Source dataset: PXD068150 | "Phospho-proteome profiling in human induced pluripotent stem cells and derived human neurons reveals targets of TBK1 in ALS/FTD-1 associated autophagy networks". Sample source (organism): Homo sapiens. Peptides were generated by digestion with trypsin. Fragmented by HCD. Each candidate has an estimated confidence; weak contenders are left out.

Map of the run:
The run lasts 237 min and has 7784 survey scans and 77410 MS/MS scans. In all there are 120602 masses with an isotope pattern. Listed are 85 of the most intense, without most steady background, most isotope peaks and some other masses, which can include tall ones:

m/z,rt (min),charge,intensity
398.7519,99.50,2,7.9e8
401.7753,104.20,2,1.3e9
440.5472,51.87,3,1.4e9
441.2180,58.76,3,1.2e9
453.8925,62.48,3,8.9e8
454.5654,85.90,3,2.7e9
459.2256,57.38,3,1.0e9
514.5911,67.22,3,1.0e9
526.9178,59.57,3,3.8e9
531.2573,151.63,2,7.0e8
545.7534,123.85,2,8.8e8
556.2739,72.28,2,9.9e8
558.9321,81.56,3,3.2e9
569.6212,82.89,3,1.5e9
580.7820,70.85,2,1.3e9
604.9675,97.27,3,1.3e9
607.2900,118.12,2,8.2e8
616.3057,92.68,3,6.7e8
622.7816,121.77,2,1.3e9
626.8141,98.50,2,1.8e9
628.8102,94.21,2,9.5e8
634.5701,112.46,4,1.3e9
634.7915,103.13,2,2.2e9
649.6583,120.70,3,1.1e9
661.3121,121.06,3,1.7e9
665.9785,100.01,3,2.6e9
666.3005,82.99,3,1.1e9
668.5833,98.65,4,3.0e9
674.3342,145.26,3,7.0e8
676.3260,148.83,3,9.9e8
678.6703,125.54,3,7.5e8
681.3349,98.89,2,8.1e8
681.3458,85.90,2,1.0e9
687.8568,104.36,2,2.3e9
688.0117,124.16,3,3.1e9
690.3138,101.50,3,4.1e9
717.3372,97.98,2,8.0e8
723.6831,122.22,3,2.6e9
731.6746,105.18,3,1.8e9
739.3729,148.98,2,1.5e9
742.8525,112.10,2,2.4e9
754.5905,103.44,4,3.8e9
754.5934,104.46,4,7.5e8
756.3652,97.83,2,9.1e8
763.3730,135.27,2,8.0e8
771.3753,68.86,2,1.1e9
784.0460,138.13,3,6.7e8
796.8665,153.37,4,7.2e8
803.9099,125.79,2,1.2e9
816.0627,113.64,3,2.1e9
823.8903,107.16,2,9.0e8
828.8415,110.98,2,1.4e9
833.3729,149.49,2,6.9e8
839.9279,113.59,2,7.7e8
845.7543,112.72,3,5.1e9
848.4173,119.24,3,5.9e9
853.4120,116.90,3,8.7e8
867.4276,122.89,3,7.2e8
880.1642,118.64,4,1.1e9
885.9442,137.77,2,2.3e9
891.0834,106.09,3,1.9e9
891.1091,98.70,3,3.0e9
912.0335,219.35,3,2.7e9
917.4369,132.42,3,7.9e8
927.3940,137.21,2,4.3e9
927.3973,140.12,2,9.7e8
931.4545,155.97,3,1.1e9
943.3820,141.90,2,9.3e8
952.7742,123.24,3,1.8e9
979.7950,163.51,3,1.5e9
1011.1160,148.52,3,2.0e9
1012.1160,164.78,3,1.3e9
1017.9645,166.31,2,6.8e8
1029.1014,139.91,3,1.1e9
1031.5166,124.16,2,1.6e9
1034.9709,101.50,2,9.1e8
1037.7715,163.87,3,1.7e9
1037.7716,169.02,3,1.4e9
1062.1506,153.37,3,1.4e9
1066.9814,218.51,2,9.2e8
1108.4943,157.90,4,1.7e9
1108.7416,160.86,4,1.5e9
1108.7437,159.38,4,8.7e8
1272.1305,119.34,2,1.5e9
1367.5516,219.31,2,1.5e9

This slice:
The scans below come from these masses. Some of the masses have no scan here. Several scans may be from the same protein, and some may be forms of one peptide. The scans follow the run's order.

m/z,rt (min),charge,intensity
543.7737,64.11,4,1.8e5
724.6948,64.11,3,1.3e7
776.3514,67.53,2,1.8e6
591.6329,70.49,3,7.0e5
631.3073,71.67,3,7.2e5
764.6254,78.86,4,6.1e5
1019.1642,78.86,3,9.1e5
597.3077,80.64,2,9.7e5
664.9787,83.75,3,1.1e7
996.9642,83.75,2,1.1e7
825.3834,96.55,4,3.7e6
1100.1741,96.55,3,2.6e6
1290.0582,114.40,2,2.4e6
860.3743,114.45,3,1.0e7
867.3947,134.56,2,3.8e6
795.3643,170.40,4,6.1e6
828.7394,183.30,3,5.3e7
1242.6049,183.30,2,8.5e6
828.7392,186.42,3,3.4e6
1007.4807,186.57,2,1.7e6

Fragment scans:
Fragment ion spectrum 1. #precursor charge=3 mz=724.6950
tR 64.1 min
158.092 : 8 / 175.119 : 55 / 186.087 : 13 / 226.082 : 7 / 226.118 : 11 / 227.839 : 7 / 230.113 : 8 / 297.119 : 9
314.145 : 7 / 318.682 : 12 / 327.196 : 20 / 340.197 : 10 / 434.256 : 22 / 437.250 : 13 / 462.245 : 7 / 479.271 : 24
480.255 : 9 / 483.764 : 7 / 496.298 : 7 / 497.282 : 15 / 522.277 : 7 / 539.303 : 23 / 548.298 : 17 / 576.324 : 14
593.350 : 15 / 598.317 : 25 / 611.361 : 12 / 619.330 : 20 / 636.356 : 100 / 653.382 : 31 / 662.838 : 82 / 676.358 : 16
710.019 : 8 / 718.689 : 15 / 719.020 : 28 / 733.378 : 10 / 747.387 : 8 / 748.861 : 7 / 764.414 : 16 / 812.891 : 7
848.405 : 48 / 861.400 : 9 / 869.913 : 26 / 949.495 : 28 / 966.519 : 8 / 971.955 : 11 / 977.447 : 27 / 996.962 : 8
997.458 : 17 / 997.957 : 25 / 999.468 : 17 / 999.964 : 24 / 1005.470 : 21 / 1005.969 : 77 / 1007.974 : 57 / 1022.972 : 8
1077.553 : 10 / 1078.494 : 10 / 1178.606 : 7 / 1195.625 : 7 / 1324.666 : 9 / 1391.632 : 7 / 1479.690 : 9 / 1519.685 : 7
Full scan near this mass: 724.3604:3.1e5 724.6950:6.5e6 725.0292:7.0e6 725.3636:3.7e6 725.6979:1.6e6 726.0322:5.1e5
Best match: [+304.2071]-ENQGDETQGQQPPQRR
Reliability: 99%
Peak annotations: 158.092 is y1-NH3, 175.119 is y1, 186.087 is int QG, 226.118 is int QP, 230.113 is int TQ, 314.145 is int QGQ, 318.682 is y5-NH3++, 327.196 is y5++, 434.256 is b1, 479.271 is int PPQR, 483.764 is y8++, 539.303 is y4-NH3, 548.298 is b2, 598.317 is y10++, 636.356 is y5-NH3, 653.382 is y5, 662.838 is y11++, 676.358 is b3, 718.689 is parent-H2O+++, 719.020 is parent-NH3+++, 733.378 is b4, 748.861 is y13++, 764.414 is y6-NH3, 812.891 is y14++, 848.405 is b5, 861.400 is y15-NH3++, 869.913 is y15++, 949.495 is y8-NH3, 966.519 is y8, 977.447 is b6, 1077.553 is y9-NH3, 1078.494 is b7, 1178.606 is y10-NH3, 1195.625 is y10, 1324.666 is y11, 1391.632 is b10, 1479.690 is y13-NH3, 1519.685 is b11

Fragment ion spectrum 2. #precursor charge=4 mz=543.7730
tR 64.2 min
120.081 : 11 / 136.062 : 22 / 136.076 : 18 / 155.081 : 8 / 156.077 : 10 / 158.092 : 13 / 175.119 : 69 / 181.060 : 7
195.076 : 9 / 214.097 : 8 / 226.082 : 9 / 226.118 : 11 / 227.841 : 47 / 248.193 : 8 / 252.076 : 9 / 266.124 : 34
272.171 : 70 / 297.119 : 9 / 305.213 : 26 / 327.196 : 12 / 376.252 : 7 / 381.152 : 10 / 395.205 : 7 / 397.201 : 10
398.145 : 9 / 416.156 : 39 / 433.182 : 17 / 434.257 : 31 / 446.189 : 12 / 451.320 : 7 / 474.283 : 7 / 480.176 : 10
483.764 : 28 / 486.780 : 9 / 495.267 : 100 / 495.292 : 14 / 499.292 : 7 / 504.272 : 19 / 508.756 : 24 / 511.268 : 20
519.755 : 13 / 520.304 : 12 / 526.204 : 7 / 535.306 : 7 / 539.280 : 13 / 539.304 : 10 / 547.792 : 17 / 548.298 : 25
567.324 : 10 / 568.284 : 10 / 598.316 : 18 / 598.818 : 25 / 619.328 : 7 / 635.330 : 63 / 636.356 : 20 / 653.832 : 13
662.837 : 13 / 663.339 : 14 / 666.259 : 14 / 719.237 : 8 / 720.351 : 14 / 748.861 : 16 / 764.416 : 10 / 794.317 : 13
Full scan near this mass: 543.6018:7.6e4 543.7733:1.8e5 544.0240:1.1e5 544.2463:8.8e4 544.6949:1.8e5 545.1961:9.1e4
The same neutral mass as scan 1, at another charge and at about the same time. The peaks in common include scan 1's b1, b2, y1, y5++, y8++, y10++, y11++ and y13++.
Best match: [+304.2071]-ENQGDETQGQQPPQRR
Reliability: 99%
Peak annotations: 158.092 is y1-NH3, 175.119 is y1, 305.213 is intact tag, 327.196 is y5++, 434.257 is b1, 483.764 is y8++, 520.304 is a2, 539.304 is y4-NH3, 547.792 is y9++, 548.298 is b2, 598.316 is y10++, 598.818 is y10++ isotope, 636.356 is y5-NH3, 653.832 is y11-H2O++, 662.837 is y11++, 663.339 is y11++ isotope, 720.351 is y12++, 748.861 is y13++, 764.416 is y6-NH3

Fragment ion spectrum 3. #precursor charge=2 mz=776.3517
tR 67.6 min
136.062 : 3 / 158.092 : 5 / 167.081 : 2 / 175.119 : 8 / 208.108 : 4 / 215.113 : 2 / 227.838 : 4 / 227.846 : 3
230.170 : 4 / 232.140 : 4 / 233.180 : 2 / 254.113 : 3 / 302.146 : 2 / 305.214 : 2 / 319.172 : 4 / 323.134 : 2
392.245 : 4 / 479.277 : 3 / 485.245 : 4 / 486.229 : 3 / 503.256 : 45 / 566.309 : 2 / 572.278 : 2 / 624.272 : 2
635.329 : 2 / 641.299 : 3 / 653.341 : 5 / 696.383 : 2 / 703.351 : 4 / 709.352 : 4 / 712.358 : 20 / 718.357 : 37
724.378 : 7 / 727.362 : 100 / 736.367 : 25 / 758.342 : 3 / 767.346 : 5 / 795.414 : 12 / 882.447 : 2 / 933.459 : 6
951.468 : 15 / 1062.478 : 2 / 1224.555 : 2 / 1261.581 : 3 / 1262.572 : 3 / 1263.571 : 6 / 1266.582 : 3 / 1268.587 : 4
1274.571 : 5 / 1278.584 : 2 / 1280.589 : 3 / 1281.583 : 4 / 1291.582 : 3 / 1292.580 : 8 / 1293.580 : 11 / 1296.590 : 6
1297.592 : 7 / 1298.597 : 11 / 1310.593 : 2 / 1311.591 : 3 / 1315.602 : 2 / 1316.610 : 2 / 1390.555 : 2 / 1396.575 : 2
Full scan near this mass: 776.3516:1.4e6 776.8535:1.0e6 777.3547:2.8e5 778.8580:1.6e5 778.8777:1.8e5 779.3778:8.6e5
Best match: [+304.2071]-SSSSAASS[+79.9663]PSSGR
Reliability: 99%
Peak annotations: 158.092 is y1-NH3, 175.119 is y1, 215.113 is y2-NH3, 232.140 is y2, 302.146 is y3-NH3, 305.214 is intact tag, 319.172 is y3, 392.245 is b1, 479.277 is b2, 485.245 is y5-H2O, 486.229 is y5-NH3, 503.256 is y5, 566.309 is b3, 572.278 is y6-H3PO4, 635.329 is b4-H2O, 653.341 is b4, 696.383 is a5, 724.378 is b5, 727.362 is parent-H3PO4++, 767.346 is parent-H2O++, 795.414 is b6, 882.447 is b7, 951.468 is b8-H3PO4, 1062.478 is y12-H3PO4

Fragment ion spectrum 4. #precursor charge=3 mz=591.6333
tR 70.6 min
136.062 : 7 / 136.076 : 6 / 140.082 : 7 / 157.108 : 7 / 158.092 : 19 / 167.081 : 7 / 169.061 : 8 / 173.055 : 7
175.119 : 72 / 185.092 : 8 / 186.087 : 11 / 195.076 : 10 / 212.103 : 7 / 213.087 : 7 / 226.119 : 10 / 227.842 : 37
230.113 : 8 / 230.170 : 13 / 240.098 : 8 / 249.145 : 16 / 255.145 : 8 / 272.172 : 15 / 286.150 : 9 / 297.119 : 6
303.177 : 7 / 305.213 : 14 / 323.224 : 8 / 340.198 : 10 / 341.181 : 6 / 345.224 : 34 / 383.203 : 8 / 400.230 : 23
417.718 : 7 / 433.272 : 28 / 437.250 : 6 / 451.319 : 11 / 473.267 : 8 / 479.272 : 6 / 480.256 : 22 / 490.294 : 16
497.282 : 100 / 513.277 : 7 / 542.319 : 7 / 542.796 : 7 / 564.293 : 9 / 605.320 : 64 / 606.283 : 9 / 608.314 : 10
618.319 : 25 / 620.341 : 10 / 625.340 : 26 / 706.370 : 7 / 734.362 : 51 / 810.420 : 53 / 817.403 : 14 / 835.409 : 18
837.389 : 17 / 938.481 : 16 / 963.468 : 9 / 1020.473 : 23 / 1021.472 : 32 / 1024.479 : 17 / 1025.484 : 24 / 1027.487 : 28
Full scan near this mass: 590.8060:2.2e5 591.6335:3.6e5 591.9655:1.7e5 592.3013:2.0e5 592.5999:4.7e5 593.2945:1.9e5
Best match: [+304.2071]-QGDETQGQQPPQR
Reliability: 99%
Peak annotations: 157.108 is y1-H2O, 158.092 is y1-NH3, 173.055 is int GD, 175.119 is y1, 186.087 is int QG, 212.103 is int TQ-H2O, 226.119 is int QP, 230.113 is int TQ, 249.145 is y4++, 286.150 is y2-NH3, 303.177 is y2, 305.213 is intact tag, 383.203 is y3-NH3, 400.230 is y3, 433.272 is b1, 473.267 is b2-NH3, 479.272 is y4-H2O, 480.256 is y4-NH3, 490.294 is b2, 497.282 is y4, 605.320 is b3, 608.314 is y5-NH3, 625.340 is y5, 706.370 is a4, 734.362 is b4, 810.420 is y7, 817.403 is b5-H2O, 835.409 is b5, 938.481 is y8, 963.468 is b6

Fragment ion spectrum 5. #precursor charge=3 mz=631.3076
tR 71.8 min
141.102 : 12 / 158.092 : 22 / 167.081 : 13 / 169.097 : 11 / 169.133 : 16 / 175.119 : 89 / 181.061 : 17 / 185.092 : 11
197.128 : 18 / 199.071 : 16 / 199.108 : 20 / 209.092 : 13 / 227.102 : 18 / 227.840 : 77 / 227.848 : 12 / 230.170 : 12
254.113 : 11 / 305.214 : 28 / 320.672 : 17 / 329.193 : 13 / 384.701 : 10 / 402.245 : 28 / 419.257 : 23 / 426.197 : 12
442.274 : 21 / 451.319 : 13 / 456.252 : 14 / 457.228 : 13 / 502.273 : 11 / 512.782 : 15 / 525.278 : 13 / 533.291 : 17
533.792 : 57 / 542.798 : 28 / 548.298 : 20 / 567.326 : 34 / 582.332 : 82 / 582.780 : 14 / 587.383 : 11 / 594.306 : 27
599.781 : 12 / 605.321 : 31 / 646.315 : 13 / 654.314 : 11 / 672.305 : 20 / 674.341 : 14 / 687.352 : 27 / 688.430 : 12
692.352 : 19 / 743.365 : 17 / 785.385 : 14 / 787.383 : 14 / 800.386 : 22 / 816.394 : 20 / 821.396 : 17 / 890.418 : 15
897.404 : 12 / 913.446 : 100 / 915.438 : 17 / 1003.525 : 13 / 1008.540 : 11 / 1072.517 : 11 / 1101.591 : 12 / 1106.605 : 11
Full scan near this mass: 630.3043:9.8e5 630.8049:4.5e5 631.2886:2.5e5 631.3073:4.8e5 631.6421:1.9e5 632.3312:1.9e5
Best match: [+304.2071]-NEGSESAPEGQAQQR
Reliability: 99%
Peak annotations: 158.092 is y1-NH3, 175.119 is y1, 305.214 is intact tag, 419.257 is b1, 457.228 is y8++, 502.273 is y4, 548.298 is b2, 605.321 is b3, 674.341 is b4-H2O, 687.352 is y6, 692.352 is b4, 816.394 is y7, 821.396 is b5, 890.418 is b6-H2O, 913.446 is y8

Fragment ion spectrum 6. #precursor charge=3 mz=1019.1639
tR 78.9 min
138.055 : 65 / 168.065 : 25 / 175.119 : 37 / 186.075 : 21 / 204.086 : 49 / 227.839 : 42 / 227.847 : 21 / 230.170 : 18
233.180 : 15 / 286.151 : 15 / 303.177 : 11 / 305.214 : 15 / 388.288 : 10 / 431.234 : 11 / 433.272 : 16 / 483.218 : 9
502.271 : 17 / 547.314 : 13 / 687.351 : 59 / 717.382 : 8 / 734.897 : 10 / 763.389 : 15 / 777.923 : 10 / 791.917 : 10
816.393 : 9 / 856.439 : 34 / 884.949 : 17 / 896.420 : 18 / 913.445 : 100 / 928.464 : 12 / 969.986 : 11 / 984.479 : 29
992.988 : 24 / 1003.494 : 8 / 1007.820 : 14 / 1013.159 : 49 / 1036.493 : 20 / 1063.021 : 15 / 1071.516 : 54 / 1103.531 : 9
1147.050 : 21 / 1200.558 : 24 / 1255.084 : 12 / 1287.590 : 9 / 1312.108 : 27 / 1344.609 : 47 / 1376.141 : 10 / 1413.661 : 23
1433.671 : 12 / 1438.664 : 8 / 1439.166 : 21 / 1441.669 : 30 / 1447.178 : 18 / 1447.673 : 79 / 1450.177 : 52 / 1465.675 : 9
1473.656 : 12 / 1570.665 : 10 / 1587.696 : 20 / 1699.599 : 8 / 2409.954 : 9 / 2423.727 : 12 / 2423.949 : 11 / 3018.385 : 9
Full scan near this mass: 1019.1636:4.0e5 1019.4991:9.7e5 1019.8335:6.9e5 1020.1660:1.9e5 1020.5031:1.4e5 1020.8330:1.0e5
Against scan 5, this peptide measures about 1163.57 Da heavier. The peaks in common include scan 5's y1, y4, y6, y7 and y8.
Best match: [+304.2071]-QNSESGEK[+304.2071]NEGSESAPEGQAQQR
Reliability: 99%
Peak annotations: 175.119 is y1, 286.151 is y2-NH3, 303.177 is y2, 305.214 is intact tag, 431.234 is y3, 433.272 is b1, 483.218 is int PEGQA, 502.271 is y4, 547.314 is b2, 687.351 is y6, 734.897 is b8++, 763.389 is b4, 791.917 is b9++, 816.393 is y7, 856.439 is b10++, 884.949 is b11++, 896.420 is y8-NH3, 913.445 is y8, 928.464 is b12++, 984.479 is y9, 992.988 is b13++, 1013.159 is parent-H2O+++, 1036.493 is b7, 1063.021 is b15-H2O++, 1071.516 is y10, 1103.531 is y18++, 1147.050 is y19++, 1200.558 is y11, 1255.084 is y21++, 1287.590 is y12, 1312.108 is y22++, 1344.609 is y13, 1473.656 is y14, 1570.665 is y15-NH3, 1587.696 is y15

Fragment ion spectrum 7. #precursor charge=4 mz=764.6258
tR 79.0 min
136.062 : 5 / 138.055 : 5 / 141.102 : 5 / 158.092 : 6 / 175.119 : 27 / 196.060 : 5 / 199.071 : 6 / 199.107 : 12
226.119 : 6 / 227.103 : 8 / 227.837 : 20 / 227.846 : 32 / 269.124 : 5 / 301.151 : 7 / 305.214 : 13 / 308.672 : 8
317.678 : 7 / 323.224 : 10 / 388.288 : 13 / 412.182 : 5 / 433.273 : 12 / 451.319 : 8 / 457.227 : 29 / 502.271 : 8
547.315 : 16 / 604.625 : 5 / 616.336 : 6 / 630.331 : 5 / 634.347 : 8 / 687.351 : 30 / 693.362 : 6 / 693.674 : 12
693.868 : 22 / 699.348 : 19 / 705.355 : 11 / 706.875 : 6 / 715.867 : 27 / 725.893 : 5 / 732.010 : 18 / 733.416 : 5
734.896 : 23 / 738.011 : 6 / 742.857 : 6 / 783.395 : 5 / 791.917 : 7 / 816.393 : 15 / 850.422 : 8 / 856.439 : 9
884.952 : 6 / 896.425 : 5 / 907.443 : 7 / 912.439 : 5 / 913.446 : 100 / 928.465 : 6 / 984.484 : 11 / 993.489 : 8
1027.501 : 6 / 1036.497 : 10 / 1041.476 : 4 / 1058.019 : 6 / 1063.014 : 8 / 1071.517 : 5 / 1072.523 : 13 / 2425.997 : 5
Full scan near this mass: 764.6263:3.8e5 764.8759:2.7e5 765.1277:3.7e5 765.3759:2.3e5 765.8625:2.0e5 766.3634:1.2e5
The same neutral mass as scan 6, at another charge and at about the same time. Recurring here: scan 6's b12++, y1, y4, y6, y7, y8, y9 and y10.
Best match: [+304.2071]-QNSESGEK[+304.2071]NEGSESAPEGQAQQR
Reliability: 99%
Peak annotations: 158.092 is y1-NH3, 175.119 is y1, 199.107 is int PE-CO, 227.103 is int PE, 305.214 is intact tag, 412.182 is int PEGQ, 433.273 is b1, 457.227 is y8++, 502.271 is y4, 547.315 is b2, 616.336 is b3-H2O, 630.331 is y5, 634.347 is b3, 687.351 is y6, 725.893 is b8-H2O++, 733.416 is int GEK[+304.2071]N, 734.896 is b8++, 791.917 is b9++, 816.393 is y7, 850.422 is b5, 856.439 is b10++, 884.952 is b11++, 896.425 is y8-NH3, 907.443 is b6, 913.446 is y8, 928.465 is b12++, 984.484 is y9, 1027.501 is b14-H2O++, 1063.014 is b15-H2O++, 1071.517 is y10

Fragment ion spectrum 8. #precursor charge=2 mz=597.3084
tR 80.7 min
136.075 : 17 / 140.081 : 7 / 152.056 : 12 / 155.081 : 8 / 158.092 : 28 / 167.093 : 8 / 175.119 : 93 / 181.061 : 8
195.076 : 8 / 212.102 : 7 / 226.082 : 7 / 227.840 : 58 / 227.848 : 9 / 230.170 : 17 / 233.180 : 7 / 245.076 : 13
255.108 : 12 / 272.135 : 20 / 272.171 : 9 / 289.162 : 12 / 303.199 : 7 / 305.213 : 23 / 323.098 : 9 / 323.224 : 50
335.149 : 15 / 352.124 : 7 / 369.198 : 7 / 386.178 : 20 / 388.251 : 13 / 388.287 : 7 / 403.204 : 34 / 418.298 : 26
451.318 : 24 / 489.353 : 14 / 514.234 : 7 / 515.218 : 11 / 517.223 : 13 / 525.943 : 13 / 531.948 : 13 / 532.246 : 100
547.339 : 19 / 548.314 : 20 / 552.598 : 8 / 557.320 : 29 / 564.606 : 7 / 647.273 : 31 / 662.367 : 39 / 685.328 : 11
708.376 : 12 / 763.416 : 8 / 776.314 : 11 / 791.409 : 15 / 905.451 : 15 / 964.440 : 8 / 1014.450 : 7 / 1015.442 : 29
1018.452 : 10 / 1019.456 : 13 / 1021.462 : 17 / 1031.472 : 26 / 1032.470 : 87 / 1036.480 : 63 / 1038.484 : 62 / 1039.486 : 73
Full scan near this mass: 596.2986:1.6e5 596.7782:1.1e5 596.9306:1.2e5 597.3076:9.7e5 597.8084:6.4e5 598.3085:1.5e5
Best match: [+304.2071]-LEDENNR
Reliability: 99%
Peak annotations: 158.092 is y1-NH3, 175.119 is y1, 272.135 is y2-NH3, 289.162 is y2, 305.213 is intact tag, 386.178 is y3-NH3, 403.204 is y3, 418.298 is b1, 514.234 is y4-H2O, 515.218 is y4-NH3, 532.246 is y4, 547.339 is b2, 647.273 is y5, 662.367 is b3, 763.416 is a4, 776.314 is y6, 791.409 is b4, 905.451 is b5

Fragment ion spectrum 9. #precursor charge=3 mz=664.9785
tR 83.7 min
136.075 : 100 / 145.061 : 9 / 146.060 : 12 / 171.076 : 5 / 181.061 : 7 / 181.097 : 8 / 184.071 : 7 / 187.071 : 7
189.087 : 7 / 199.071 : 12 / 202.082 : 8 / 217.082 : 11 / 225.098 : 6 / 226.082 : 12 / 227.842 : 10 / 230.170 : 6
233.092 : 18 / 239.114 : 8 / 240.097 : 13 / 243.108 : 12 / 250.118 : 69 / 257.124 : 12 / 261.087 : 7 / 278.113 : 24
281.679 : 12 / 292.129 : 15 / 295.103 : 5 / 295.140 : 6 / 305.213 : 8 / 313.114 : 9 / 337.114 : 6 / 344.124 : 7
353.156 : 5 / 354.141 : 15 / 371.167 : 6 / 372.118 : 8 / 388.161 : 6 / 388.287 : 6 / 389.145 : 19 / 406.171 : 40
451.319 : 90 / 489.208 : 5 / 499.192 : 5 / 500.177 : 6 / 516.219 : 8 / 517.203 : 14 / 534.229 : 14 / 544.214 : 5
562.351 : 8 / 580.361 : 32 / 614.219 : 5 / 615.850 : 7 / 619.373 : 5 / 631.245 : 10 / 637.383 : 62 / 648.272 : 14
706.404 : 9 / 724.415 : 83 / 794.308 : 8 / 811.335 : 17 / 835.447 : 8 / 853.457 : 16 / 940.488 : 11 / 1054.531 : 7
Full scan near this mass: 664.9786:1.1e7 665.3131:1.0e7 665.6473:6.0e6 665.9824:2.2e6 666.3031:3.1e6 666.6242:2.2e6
Best match: NYQQNYQNSESGEK[+304.2071]
Reliability: 99%
Peak annotations: 136.075 is imm. Y, 145.061 is int SG, 184.071 is int NS-H2O, 187.071 is int GE, 189.087 is int SE-CO, 199.071 is int SE-H2O, 202.082 is int NS, 217.082 is int SE, 243.108 is int QN, 250.118 is a2, 257.124 is int QQ, 261.087 is b2-NH3, 278.113 is b2, 281.679 is y2-H2O++, 292.129 is int YQ, 305.213 is intact tag, 371.167 is int QQN, 388.161 is b3-H2O, 389.145 is b3-NH3, 406.171 is b3, 451.319 is y1, 516.219 is b4-H2O, 517.203 is b4-NH3, 534.229 is b4, 562.351 is y2-H2O, 580.361 is y2, 619.373 is y3-H2O, 631.245 is b5-NH3, 637.383 is y3, 648.272 is b5, 706.404 is y4-H2O, 724.415 is y4, 794.308 is b6-NH3, 811.335 is b6, 835.447 is y5-H2O, 853.457 is y5, 940.488 is y6, 1054.531 is y7

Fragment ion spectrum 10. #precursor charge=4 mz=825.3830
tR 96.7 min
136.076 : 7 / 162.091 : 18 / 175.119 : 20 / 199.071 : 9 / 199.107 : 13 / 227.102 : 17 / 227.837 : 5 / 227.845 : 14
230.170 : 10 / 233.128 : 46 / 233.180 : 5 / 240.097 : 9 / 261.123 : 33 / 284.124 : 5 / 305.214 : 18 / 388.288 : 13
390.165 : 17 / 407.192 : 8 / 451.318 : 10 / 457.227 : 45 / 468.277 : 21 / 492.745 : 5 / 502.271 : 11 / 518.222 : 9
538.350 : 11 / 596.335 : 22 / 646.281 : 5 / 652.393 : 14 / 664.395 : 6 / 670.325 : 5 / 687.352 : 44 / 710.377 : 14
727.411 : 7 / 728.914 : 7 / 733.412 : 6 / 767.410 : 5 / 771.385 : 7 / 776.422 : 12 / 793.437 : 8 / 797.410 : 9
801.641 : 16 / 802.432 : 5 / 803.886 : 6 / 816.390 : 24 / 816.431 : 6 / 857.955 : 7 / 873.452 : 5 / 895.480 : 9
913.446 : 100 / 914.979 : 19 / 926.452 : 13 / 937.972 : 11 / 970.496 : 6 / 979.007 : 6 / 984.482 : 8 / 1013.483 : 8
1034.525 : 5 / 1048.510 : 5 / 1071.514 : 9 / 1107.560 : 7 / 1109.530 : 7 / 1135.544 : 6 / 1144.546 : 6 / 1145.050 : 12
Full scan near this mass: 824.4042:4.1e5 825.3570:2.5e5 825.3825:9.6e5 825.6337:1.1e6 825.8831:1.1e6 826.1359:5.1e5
Relative to scan 7, the neutral mass is about 243.03 Da heavier. Shared peaks include that scan's y1, y4, y6, y7, y8, y8++, y9 and y10.
Best match: [+304.2071]-YQNSESGEK[+304.2071]NEGS[+79.9663]ESAPEGQAQQR
Reliability: 90%
Also possible: [+304.2071]-YQNSESGEK[+304.2071]NEGSES[+79.9663]APEGQAQQR (confidence 10%)
Peak annotations (first sequence): 136.076 is imm. Y, 175.119 is y1, 199.107 is int PE-CO, 227.102 is int PE, 284.124 is int PEG, 305.214 is intact tag, 457.227 is y8++, 468.277 is b1, 492.745 is y9++, 502.271 is y4, 596.335 is b2, 670.325 is y6-NH3, 687.352 is y6, 710.377 is b3, 733.412 is int GEK[+304.2071]N, 797.410 is b4, 816.390 is y7, 816.431 is b9++, 873.452 is b10++, 913.446 is y8, 926.452 is b5, 937.972 is b11++, 984.482 is y9, 1013.483 is b6, 1071.514 is y10, 1144.546 is b16-H3PO4++, 1145.050 is b16-H3PO4++ isotope

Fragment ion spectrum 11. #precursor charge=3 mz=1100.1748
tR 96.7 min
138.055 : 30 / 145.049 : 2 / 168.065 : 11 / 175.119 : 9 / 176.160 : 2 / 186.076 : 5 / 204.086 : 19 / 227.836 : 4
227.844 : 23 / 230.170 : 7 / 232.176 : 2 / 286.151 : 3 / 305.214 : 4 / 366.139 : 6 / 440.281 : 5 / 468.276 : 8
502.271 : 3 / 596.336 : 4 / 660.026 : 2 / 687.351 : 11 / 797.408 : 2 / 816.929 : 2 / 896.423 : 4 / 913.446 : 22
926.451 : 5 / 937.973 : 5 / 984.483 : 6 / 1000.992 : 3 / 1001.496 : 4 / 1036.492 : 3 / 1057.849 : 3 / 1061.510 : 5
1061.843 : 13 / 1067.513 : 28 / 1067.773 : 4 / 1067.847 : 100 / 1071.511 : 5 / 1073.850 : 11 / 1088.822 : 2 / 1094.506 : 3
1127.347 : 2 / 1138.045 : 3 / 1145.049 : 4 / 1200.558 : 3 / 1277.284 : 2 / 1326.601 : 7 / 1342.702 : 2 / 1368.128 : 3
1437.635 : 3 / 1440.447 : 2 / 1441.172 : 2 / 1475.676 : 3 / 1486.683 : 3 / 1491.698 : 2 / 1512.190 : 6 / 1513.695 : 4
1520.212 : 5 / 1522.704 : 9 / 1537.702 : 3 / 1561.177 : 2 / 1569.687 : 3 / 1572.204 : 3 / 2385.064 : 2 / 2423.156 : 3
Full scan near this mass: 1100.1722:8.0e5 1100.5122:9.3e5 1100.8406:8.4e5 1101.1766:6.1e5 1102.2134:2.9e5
Same neutral mass as scan 10, at another charge and at about the same time. Shared peaks include that scan's b5, b11++, y1, y4, y6, y8, y9 and y10.
Best match: [+304.2071]-YQNSESGEK[+304.2071]NEGS[+79.9663]ESAPEGQAQQR
Reliability: 99%
Peak annotations: 175.119 is y1, 286.151 is y2-NH3, 305.214 is intact tag, 440.281 is a1, 468.276 is b1, 502.271 is y4, 596.336 is b2, 687.351 is y6, 797.408 is b4, 896.423 is y8-NH3, 913.446 is y8, 926.451 is b5, 937.973 is b11++, 984.483 is y9, 1000.992 is b13-H3PO4++, 1001.496 is y16-H3PO4++, 1067.513 is parent-H3PO4+++, 1067.847 is parent-H3PO4+++ isotope, 1071.511 is y10, 1138.045 is y19-H3PO4++, 1200.558 is y11, 1326.601 is y13-H3PO4, 1569.687 is y15-H3PO4

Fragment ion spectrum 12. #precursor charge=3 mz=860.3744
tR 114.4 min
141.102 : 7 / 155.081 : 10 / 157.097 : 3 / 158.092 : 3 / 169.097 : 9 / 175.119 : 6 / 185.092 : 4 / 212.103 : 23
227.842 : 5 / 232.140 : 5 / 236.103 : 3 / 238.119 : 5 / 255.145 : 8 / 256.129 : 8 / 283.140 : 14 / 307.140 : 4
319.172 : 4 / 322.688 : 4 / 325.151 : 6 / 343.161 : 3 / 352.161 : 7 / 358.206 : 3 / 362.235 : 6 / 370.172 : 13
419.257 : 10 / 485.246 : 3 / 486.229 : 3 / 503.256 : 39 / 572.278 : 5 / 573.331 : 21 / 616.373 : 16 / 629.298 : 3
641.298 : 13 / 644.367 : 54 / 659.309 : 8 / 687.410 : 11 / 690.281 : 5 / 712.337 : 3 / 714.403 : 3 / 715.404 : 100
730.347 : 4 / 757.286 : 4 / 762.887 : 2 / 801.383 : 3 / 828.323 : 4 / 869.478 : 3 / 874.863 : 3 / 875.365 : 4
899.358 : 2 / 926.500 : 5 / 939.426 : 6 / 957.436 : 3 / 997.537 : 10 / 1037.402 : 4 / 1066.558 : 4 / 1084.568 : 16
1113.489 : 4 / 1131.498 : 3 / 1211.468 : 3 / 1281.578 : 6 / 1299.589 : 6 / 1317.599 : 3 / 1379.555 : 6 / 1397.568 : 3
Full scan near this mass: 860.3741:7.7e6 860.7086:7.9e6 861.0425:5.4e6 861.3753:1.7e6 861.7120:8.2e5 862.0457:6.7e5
Best match: [+304.2071]-GGPGAAPGGASPASS[+79.9663]SSAASS[+79.9663]PSSGR
Reliability: 25%
Also possible: [+304.2071]-GGPGAAPGGASPASSSS[+79.9663]AASS[+79.9663]PSSGR (confidence 25%); [+304.2071]-GGPGAAPGGASPASSS[+79.9663]SAASS[+79.9663]PSSGR (confidence 20%); [+304.2071]-GGPGAAPGGASPAS[+79.9663]SSSAASS[+79.9663]PSSGR (confidence 20%)
Peak annotations (first sequence): 141.102 is int AP-CO, 155.081 is int GP, 157.097 is int SP-CO, 158.092 is y1-NH3, 169.097 is int AP, 175.119 is y1, 185.092 is int SP, 212.103 is int GPG, 232.140 is y2, 238.119 is int ASP-H2O, 256.129 is int ASP, 283.140 is int GPGA, 319.172 is y3, 343.161 is int SPAS, 362.235 is b1, 370.172 is int PGGAS, 419.257 is b2, 485.246 is y5-H2O, 486.229 is y5-NH3, 503.256 is y5, 572.278 is y6-H3PO4, 573.331 is b4, 616.373 is a5, 644.367 is b5, 659.309 is y7-H3PO4, 687.410 is a6, 715.404 is b6, 730.347 is y8-H3PO4, 757.286 is y7, 801.383 is y9-H3PO4, 828.323 is y8, 869.478 is b8, 899.358 is y9, 926.500 is b9, 997.537 is b10, 1066.558 is b11-H2O, 1084.568 is b11, 1397.568 is y15-H3PO4

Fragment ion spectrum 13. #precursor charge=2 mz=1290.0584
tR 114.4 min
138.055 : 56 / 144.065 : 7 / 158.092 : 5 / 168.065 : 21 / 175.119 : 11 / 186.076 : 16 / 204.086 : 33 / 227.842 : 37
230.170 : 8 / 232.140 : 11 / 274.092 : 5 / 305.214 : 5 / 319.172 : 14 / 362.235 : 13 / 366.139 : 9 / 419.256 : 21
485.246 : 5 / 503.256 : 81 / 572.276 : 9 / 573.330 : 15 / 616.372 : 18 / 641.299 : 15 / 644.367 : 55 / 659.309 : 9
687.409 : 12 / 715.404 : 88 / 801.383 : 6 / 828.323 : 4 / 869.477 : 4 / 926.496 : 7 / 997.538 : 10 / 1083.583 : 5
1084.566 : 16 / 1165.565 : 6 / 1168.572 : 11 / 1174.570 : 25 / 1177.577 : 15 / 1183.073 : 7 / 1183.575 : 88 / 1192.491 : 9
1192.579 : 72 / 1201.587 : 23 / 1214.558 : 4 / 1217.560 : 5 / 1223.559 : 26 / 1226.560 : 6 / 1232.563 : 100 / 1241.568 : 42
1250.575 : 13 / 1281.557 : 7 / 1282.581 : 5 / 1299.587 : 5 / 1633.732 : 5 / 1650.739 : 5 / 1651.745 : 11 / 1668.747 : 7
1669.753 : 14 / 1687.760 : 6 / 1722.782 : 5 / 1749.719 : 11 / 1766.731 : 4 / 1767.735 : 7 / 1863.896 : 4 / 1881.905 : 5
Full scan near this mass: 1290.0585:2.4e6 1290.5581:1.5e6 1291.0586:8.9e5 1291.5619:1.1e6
Best match: [+304.2071]-GGPGAAPGGASPAS[+79.9663]SSSAASS[+79.9663]PSSGR
Reliability: 30%
Also possible: [+304.2071]-GGPGAAPGGASPASS[+79.9663]SSAASS[+79.9663]PSSGR (confidence 30%); [+304.2071]-GGPGAAPGGASPASSSS[+79.9663]AASS[+79.9663]PSSGR (confidence 20%); [+304.2071]-GGPGAAPGGASPASSS[+79.9663]SAASS[+79.9663]PSSGR (confidence 15%)
Peak annotations (first sequence): 158.092 is y1-NH3, 175.119 is y1, 232.140 is y2, 305.214 is intact tag, 319.172 is y3, 362.235 is b1, 419.256 is b2, 485.246 is y5-H2O, 503.256 is y5, 572.276 is y6-H3PO4, 573.330 is b4, 616.372 is a5, 644.367 is b5, 659.309 is y7-H3PO4, 687.409 is a6, 715.404 is b6, 801.383 is y9-H3PO4, 828.323 is y8, 869.477 is b8, 926.496 is b9, 997.538 is b10, 1084.566 is b11, 1766.731 is y20-H3PO4, 1767.735 is y20-H3PO4 isotope

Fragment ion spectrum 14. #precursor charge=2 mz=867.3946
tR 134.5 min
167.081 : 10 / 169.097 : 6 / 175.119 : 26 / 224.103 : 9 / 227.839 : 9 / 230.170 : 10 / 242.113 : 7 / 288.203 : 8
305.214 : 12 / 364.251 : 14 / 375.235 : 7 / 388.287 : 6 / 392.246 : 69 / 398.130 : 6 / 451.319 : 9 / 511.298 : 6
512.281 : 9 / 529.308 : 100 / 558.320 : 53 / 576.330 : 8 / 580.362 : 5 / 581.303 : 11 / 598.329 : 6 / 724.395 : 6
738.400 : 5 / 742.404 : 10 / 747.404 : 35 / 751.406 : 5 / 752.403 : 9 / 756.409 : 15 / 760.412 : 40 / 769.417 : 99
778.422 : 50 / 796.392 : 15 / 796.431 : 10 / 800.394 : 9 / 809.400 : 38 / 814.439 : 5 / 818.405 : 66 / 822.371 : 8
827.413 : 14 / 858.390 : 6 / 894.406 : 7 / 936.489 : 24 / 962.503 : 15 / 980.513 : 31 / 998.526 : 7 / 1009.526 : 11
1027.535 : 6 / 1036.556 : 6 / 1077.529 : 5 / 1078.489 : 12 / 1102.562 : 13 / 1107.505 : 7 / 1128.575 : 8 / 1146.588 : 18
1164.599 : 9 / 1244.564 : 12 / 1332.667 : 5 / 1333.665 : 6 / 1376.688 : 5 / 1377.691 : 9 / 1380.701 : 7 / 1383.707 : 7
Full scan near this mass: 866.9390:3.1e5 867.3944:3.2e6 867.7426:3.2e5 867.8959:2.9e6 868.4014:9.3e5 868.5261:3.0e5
Best match: [+304.2071]-SPS[+79.9663]PSPTS[+79.9663]PGSLR
Reliability: 95%
Peak annotations: 175.119 is y1, 224.103 is int PGS-H2O, 242.113 is int PGS, 288.203 is y2, 305.214 is intact tag, 364.251 is a1, 375.235 is y3, 392.246 is b1, 511.298 is y5-H2O, 512.281 is y5-NH3, 529.308 is y5, 558.320 is b3-H3PO4, 598.329 is y6-H3PO4, 742.404 is b5-H3PO4, 796.431 is y8-H3PO4, 818.405 is parent-H3PO4++, 822.371 is b5-H2O, 858.390 is parent-H2O++, 894.406 is y8, 980.513 is y10-H3PO4, 1078.489 is y10, 1107.505 is b8-H3PO4, 1244.564 is y12-H3PO4

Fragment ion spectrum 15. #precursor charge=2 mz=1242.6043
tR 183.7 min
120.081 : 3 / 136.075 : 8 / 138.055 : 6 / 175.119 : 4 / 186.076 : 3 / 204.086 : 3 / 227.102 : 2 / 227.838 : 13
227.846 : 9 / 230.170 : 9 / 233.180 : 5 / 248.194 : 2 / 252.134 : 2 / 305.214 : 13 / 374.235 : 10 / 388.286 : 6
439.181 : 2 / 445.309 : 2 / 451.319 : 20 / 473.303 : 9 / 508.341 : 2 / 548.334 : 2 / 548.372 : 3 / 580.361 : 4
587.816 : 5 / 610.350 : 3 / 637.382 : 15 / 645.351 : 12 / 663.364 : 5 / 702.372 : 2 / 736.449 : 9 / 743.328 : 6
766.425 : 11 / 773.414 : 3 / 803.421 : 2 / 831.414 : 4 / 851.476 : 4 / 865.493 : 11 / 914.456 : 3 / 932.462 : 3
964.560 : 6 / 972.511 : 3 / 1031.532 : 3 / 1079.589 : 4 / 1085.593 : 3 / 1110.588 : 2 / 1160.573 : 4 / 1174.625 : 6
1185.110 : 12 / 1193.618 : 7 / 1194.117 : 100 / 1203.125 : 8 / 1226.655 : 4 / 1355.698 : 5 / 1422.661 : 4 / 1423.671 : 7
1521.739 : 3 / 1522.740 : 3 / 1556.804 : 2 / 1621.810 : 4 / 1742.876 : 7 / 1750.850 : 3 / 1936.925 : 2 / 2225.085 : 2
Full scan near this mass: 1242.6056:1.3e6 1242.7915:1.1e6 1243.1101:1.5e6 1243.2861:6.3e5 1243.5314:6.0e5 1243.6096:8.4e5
Best match: [+304.2071]-S[+79.9663]VGDGETVEFDVVEGEK[+304.2071]
Reliability: 98%
Peak annotations: 120.081 is imm. F, 305.214 is intact tag, 451.319 is y1, 473.303 is b2-H3PO4, 580.361 is y2, 637.382 is y3, 645.351 is b4-H3PO4, 702.372 is b5-H3PO4, 743.328 is b4, 766.425 is y4, 831.414 is b6-H3PO4, 865.493 is y5, 932.462 is b7-H3PO4, 964.560 is y6, 1031.532 is b8-H3PO4, 1079.589 is y7, 1160.573 is b9-H3PO4, 1193.618 is parent-H3PO4++, 1226.655 is y8, 1355.698 is y9, 1422.661 is b11-H3PO4, 1423.671 is b11-H3PO4 isotope, 1521.739 is b12-H3PO4, 1522.740 is b12-H3PO4 isotope

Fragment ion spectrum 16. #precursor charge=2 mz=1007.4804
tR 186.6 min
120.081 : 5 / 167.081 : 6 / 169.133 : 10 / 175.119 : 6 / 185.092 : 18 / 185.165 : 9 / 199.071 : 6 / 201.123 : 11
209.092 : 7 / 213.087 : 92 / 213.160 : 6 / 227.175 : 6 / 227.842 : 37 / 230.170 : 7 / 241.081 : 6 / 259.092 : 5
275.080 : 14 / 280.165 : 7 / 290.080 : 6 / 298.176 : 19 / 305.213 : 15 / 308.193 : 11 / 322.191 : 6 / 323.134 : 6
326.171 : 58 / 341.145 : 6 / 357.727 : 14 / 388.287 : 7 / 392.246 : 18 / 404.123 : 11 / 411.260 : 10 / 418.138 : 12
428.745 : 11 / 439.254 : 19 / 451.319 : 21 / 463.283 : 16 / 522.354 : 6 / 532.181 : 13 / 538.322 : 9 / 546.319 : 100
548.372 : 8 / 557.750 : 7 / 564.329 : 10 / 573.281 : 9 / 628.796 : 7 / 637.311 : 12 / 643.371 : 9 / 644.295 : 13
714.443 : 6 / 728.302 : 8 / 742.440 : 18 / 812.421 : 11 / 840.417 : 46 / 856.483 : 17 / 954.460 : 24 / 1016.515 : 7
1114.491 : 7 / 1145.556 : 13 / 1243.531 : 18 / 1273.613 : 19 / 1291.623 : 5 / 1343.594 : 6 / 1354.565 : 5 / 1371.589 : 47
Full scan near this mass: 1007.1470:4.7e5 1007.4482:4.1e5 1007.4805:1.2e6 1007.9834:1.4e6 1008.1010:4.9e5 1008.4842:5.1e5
Best match: [+304.2071]-SAT[+79.9663]PVNC[+57.0215]EQPDILVS
Reliability: 99%
Peak annotations: 305.213 is intact tag, 326.171 is int PDI, 341.145 is int QPD, 392.246 is b1, 404.123 is int NC[+57.0215]E, 418.138 is int C[+57.0215]EQ, 439.254 is int PDIL, 463.283 is b2, 532.181 is int NC[+57.0215]EQ, 538.322 is int PDILV, 643.371 is y6, 644.295 is b3, 728.302 is int PVNC[+57.0215]EQ, 742.440 is b5-H3PO4, 812.421 is a5, 840.417 is b5, 856.483 is b6-H3PO4, 954.460 is b6, 1016.515 is b7-H3PO4, 1114.491 is b7, 1145.556 is b8-H3PO4, 1243.531 is b8, 1273.613 is y11, 1343.594 is a9, 1354.565 is b9-NH3, 1371.589 is b9

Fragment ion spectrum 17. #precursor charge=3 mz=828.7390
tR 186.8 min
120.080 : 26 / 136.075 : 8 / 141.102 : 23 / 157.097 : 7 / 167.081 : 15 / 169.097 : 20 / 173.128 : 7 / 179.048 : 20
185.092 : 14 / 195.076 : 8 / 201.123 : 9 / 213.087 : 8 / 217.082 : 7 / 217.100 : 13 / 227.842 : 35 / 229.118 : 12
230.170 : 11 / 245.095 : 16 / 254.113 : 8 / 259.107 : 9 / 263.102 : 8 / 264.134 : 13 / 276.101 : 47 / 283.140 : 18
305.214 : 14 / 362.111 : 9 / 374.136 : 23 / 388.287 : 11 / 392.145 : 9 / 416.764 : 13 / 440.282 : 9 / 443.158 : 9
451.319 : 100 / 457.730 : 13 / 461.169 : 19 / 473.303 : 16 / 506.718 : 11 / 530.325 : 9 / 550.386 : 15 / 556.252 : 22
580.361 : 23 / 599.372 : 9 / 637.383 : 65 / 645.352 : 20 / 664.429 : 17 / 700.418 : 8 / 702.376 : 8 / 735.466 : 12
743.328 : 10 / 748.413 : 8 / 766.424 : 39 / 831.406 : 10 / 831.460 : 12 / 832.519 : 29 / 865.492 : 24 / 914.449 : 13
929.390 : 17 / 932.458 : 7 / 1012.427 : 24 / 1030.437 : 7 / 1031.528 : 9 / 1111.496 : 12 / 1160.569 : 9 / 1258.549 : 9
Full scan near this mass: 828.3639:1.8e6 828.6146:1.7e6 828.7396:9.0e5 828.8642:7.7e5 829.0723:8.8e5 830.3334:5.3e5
The same neutral mass as scan 15, at another charge, but 3 min later. The peaks in common include that scan's b4, y1, y2, y3, y4 and y5.
Best match: [+304.2071]-S[+79.9663]VGDGETVEFDVVEGEK[+304.2071]
Reliability: 99%
Peak annotations: 120.080 is imm. F, 157.097 is int VG, 173.128 is int TV-CO, 201.123 is int TV, 229.118 is int VE, 263.102 is int FD, 305.214 is intact tag, 374.136 is int EFD-H2O, 392.145 is int EFD, 451.319 is y1, 473.303 is b2-H3PO4, 530.325 is b3-H3PO4, 580.361 is y2, 637.383 is y3, 645.352 is b4-H3PO4, 702.376 is b5-H3PO4, 743.328 is b4, 748.413 is y4-H2O, 766.424 is y4, 831.406 is b6-H3PO4, 865.492 is y5, 929.390 is b6, 932.458 is b7-H3PO4, 1012.427 is b7-H2O, 1030.437 is b7, 1031.528 is b8-H3PO4, 1111.496 is b8-H2O, 1160.569 is b9-H3PO4, 1258.549 is b9

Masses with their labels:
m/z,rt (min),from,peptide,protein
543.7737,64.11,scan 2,[+304.2071]-ENQGDETQGQQPPQRR,YBX1
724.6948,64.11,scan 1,[+304.2071]-ENQGDETQGQQPPQRR,YBX1
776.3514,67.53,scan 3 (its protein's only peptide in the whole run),[+304.2071]-SSSSAASS[+79.9663]PSSGR,KLF16 (rests on one peptide)
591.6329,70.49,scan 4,[+304.2071]-QGDETQGQQPPQR,YBX1
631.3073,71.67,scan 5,[+304.2071]-NEGSESAPEGQAQQR,YBX1
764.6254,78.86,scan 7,[+304.2071]-QNSESGEK[+304.2071]NEGSESAPEGQAQQR,YBX1
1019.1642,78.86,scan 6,[+304.2071]-QNSESGEK[+304.2071]NEGSESAPEGQAQQR,YBX1
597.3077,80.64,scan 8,[+304.2071]-LEDENNR,TMF1
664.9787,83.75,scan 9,NYQQNYQNSESGEK[+304.2071],YBX1
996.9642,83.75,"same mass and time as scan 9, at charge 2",NYQQNYQNSESGEK[+304.2071],YBX1
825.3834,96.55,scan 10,[+304.2071]-YQNSESGEK[+304.2071]NEGS[+79.9663]ESAPEGQAQQR (site uncertain),YBX1
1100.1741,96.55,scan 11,[+304.2071]-YQNSESGEK[+304.2071]NEGS[+79.9663]ESAPEGQAQQR,YBX1
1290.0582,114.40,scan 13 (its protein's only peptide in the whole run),[+304.2071]-GGPGAAPGGASPAS[+79.9663]SSSAASS[+79.9663]PSSGR (site uncertain),KLF16 (rests on one peptide)
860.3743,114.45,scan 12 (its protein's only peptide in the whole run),[+304.2071]-GGPGAAPGGASPASS[+79.9663]SSAASS[+79.9663]PSSGR (site uncertain),KLF16 (rests on one peptide)
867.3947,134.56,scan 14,[+304.2071]-SPS[+79.9663]PSPTS[+79.9663]PGSLR,DCLK1
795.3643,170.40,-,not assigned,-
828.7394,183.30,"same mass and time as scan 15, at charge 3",[+304.2071]-S[+79.9663]VGDGETVEFDVVEGEK[+304.2071],YBX1 (or a close relative)
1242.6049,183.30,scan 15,[+304.2071]-S[+79.9663]VGDGETVEFDVVEGEK[+304.2071],YBX1 (or a close relative)
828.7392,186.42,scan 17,[+304.2071]-S[+79.9663]VGDGETVEFDVVEGEK[+304.2071],YBX1 (or a close relative)
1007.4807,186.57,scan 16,[+304.2071]-SAT[+79.9663]PVNC[+57.0215]EQPDILVS,TMF1

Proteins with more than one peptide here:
- Scans 1, 2, 4, 5, 6, 7, 9, 10, 11, 15 and 17: 7 peptides of Y-box-binding protein 1 (YBX1, P67809). These scans cover residues 102-118, 157-185 and 265-280 of its 324 residues. 1 of the peptides could also come from a close relative.
- Scans 3, 12 and 13: 2 peptides of Krueppel-like factor 16 (KLF16, Q9BXK1). These scans cover residues 89-114 of its 252 residues.
- Scans 8 and 16: 2 peptides of TATA element modulatory factor (TMF1, P82094). These scans cover residues 399-413 and 859-865 of its 1093 residues.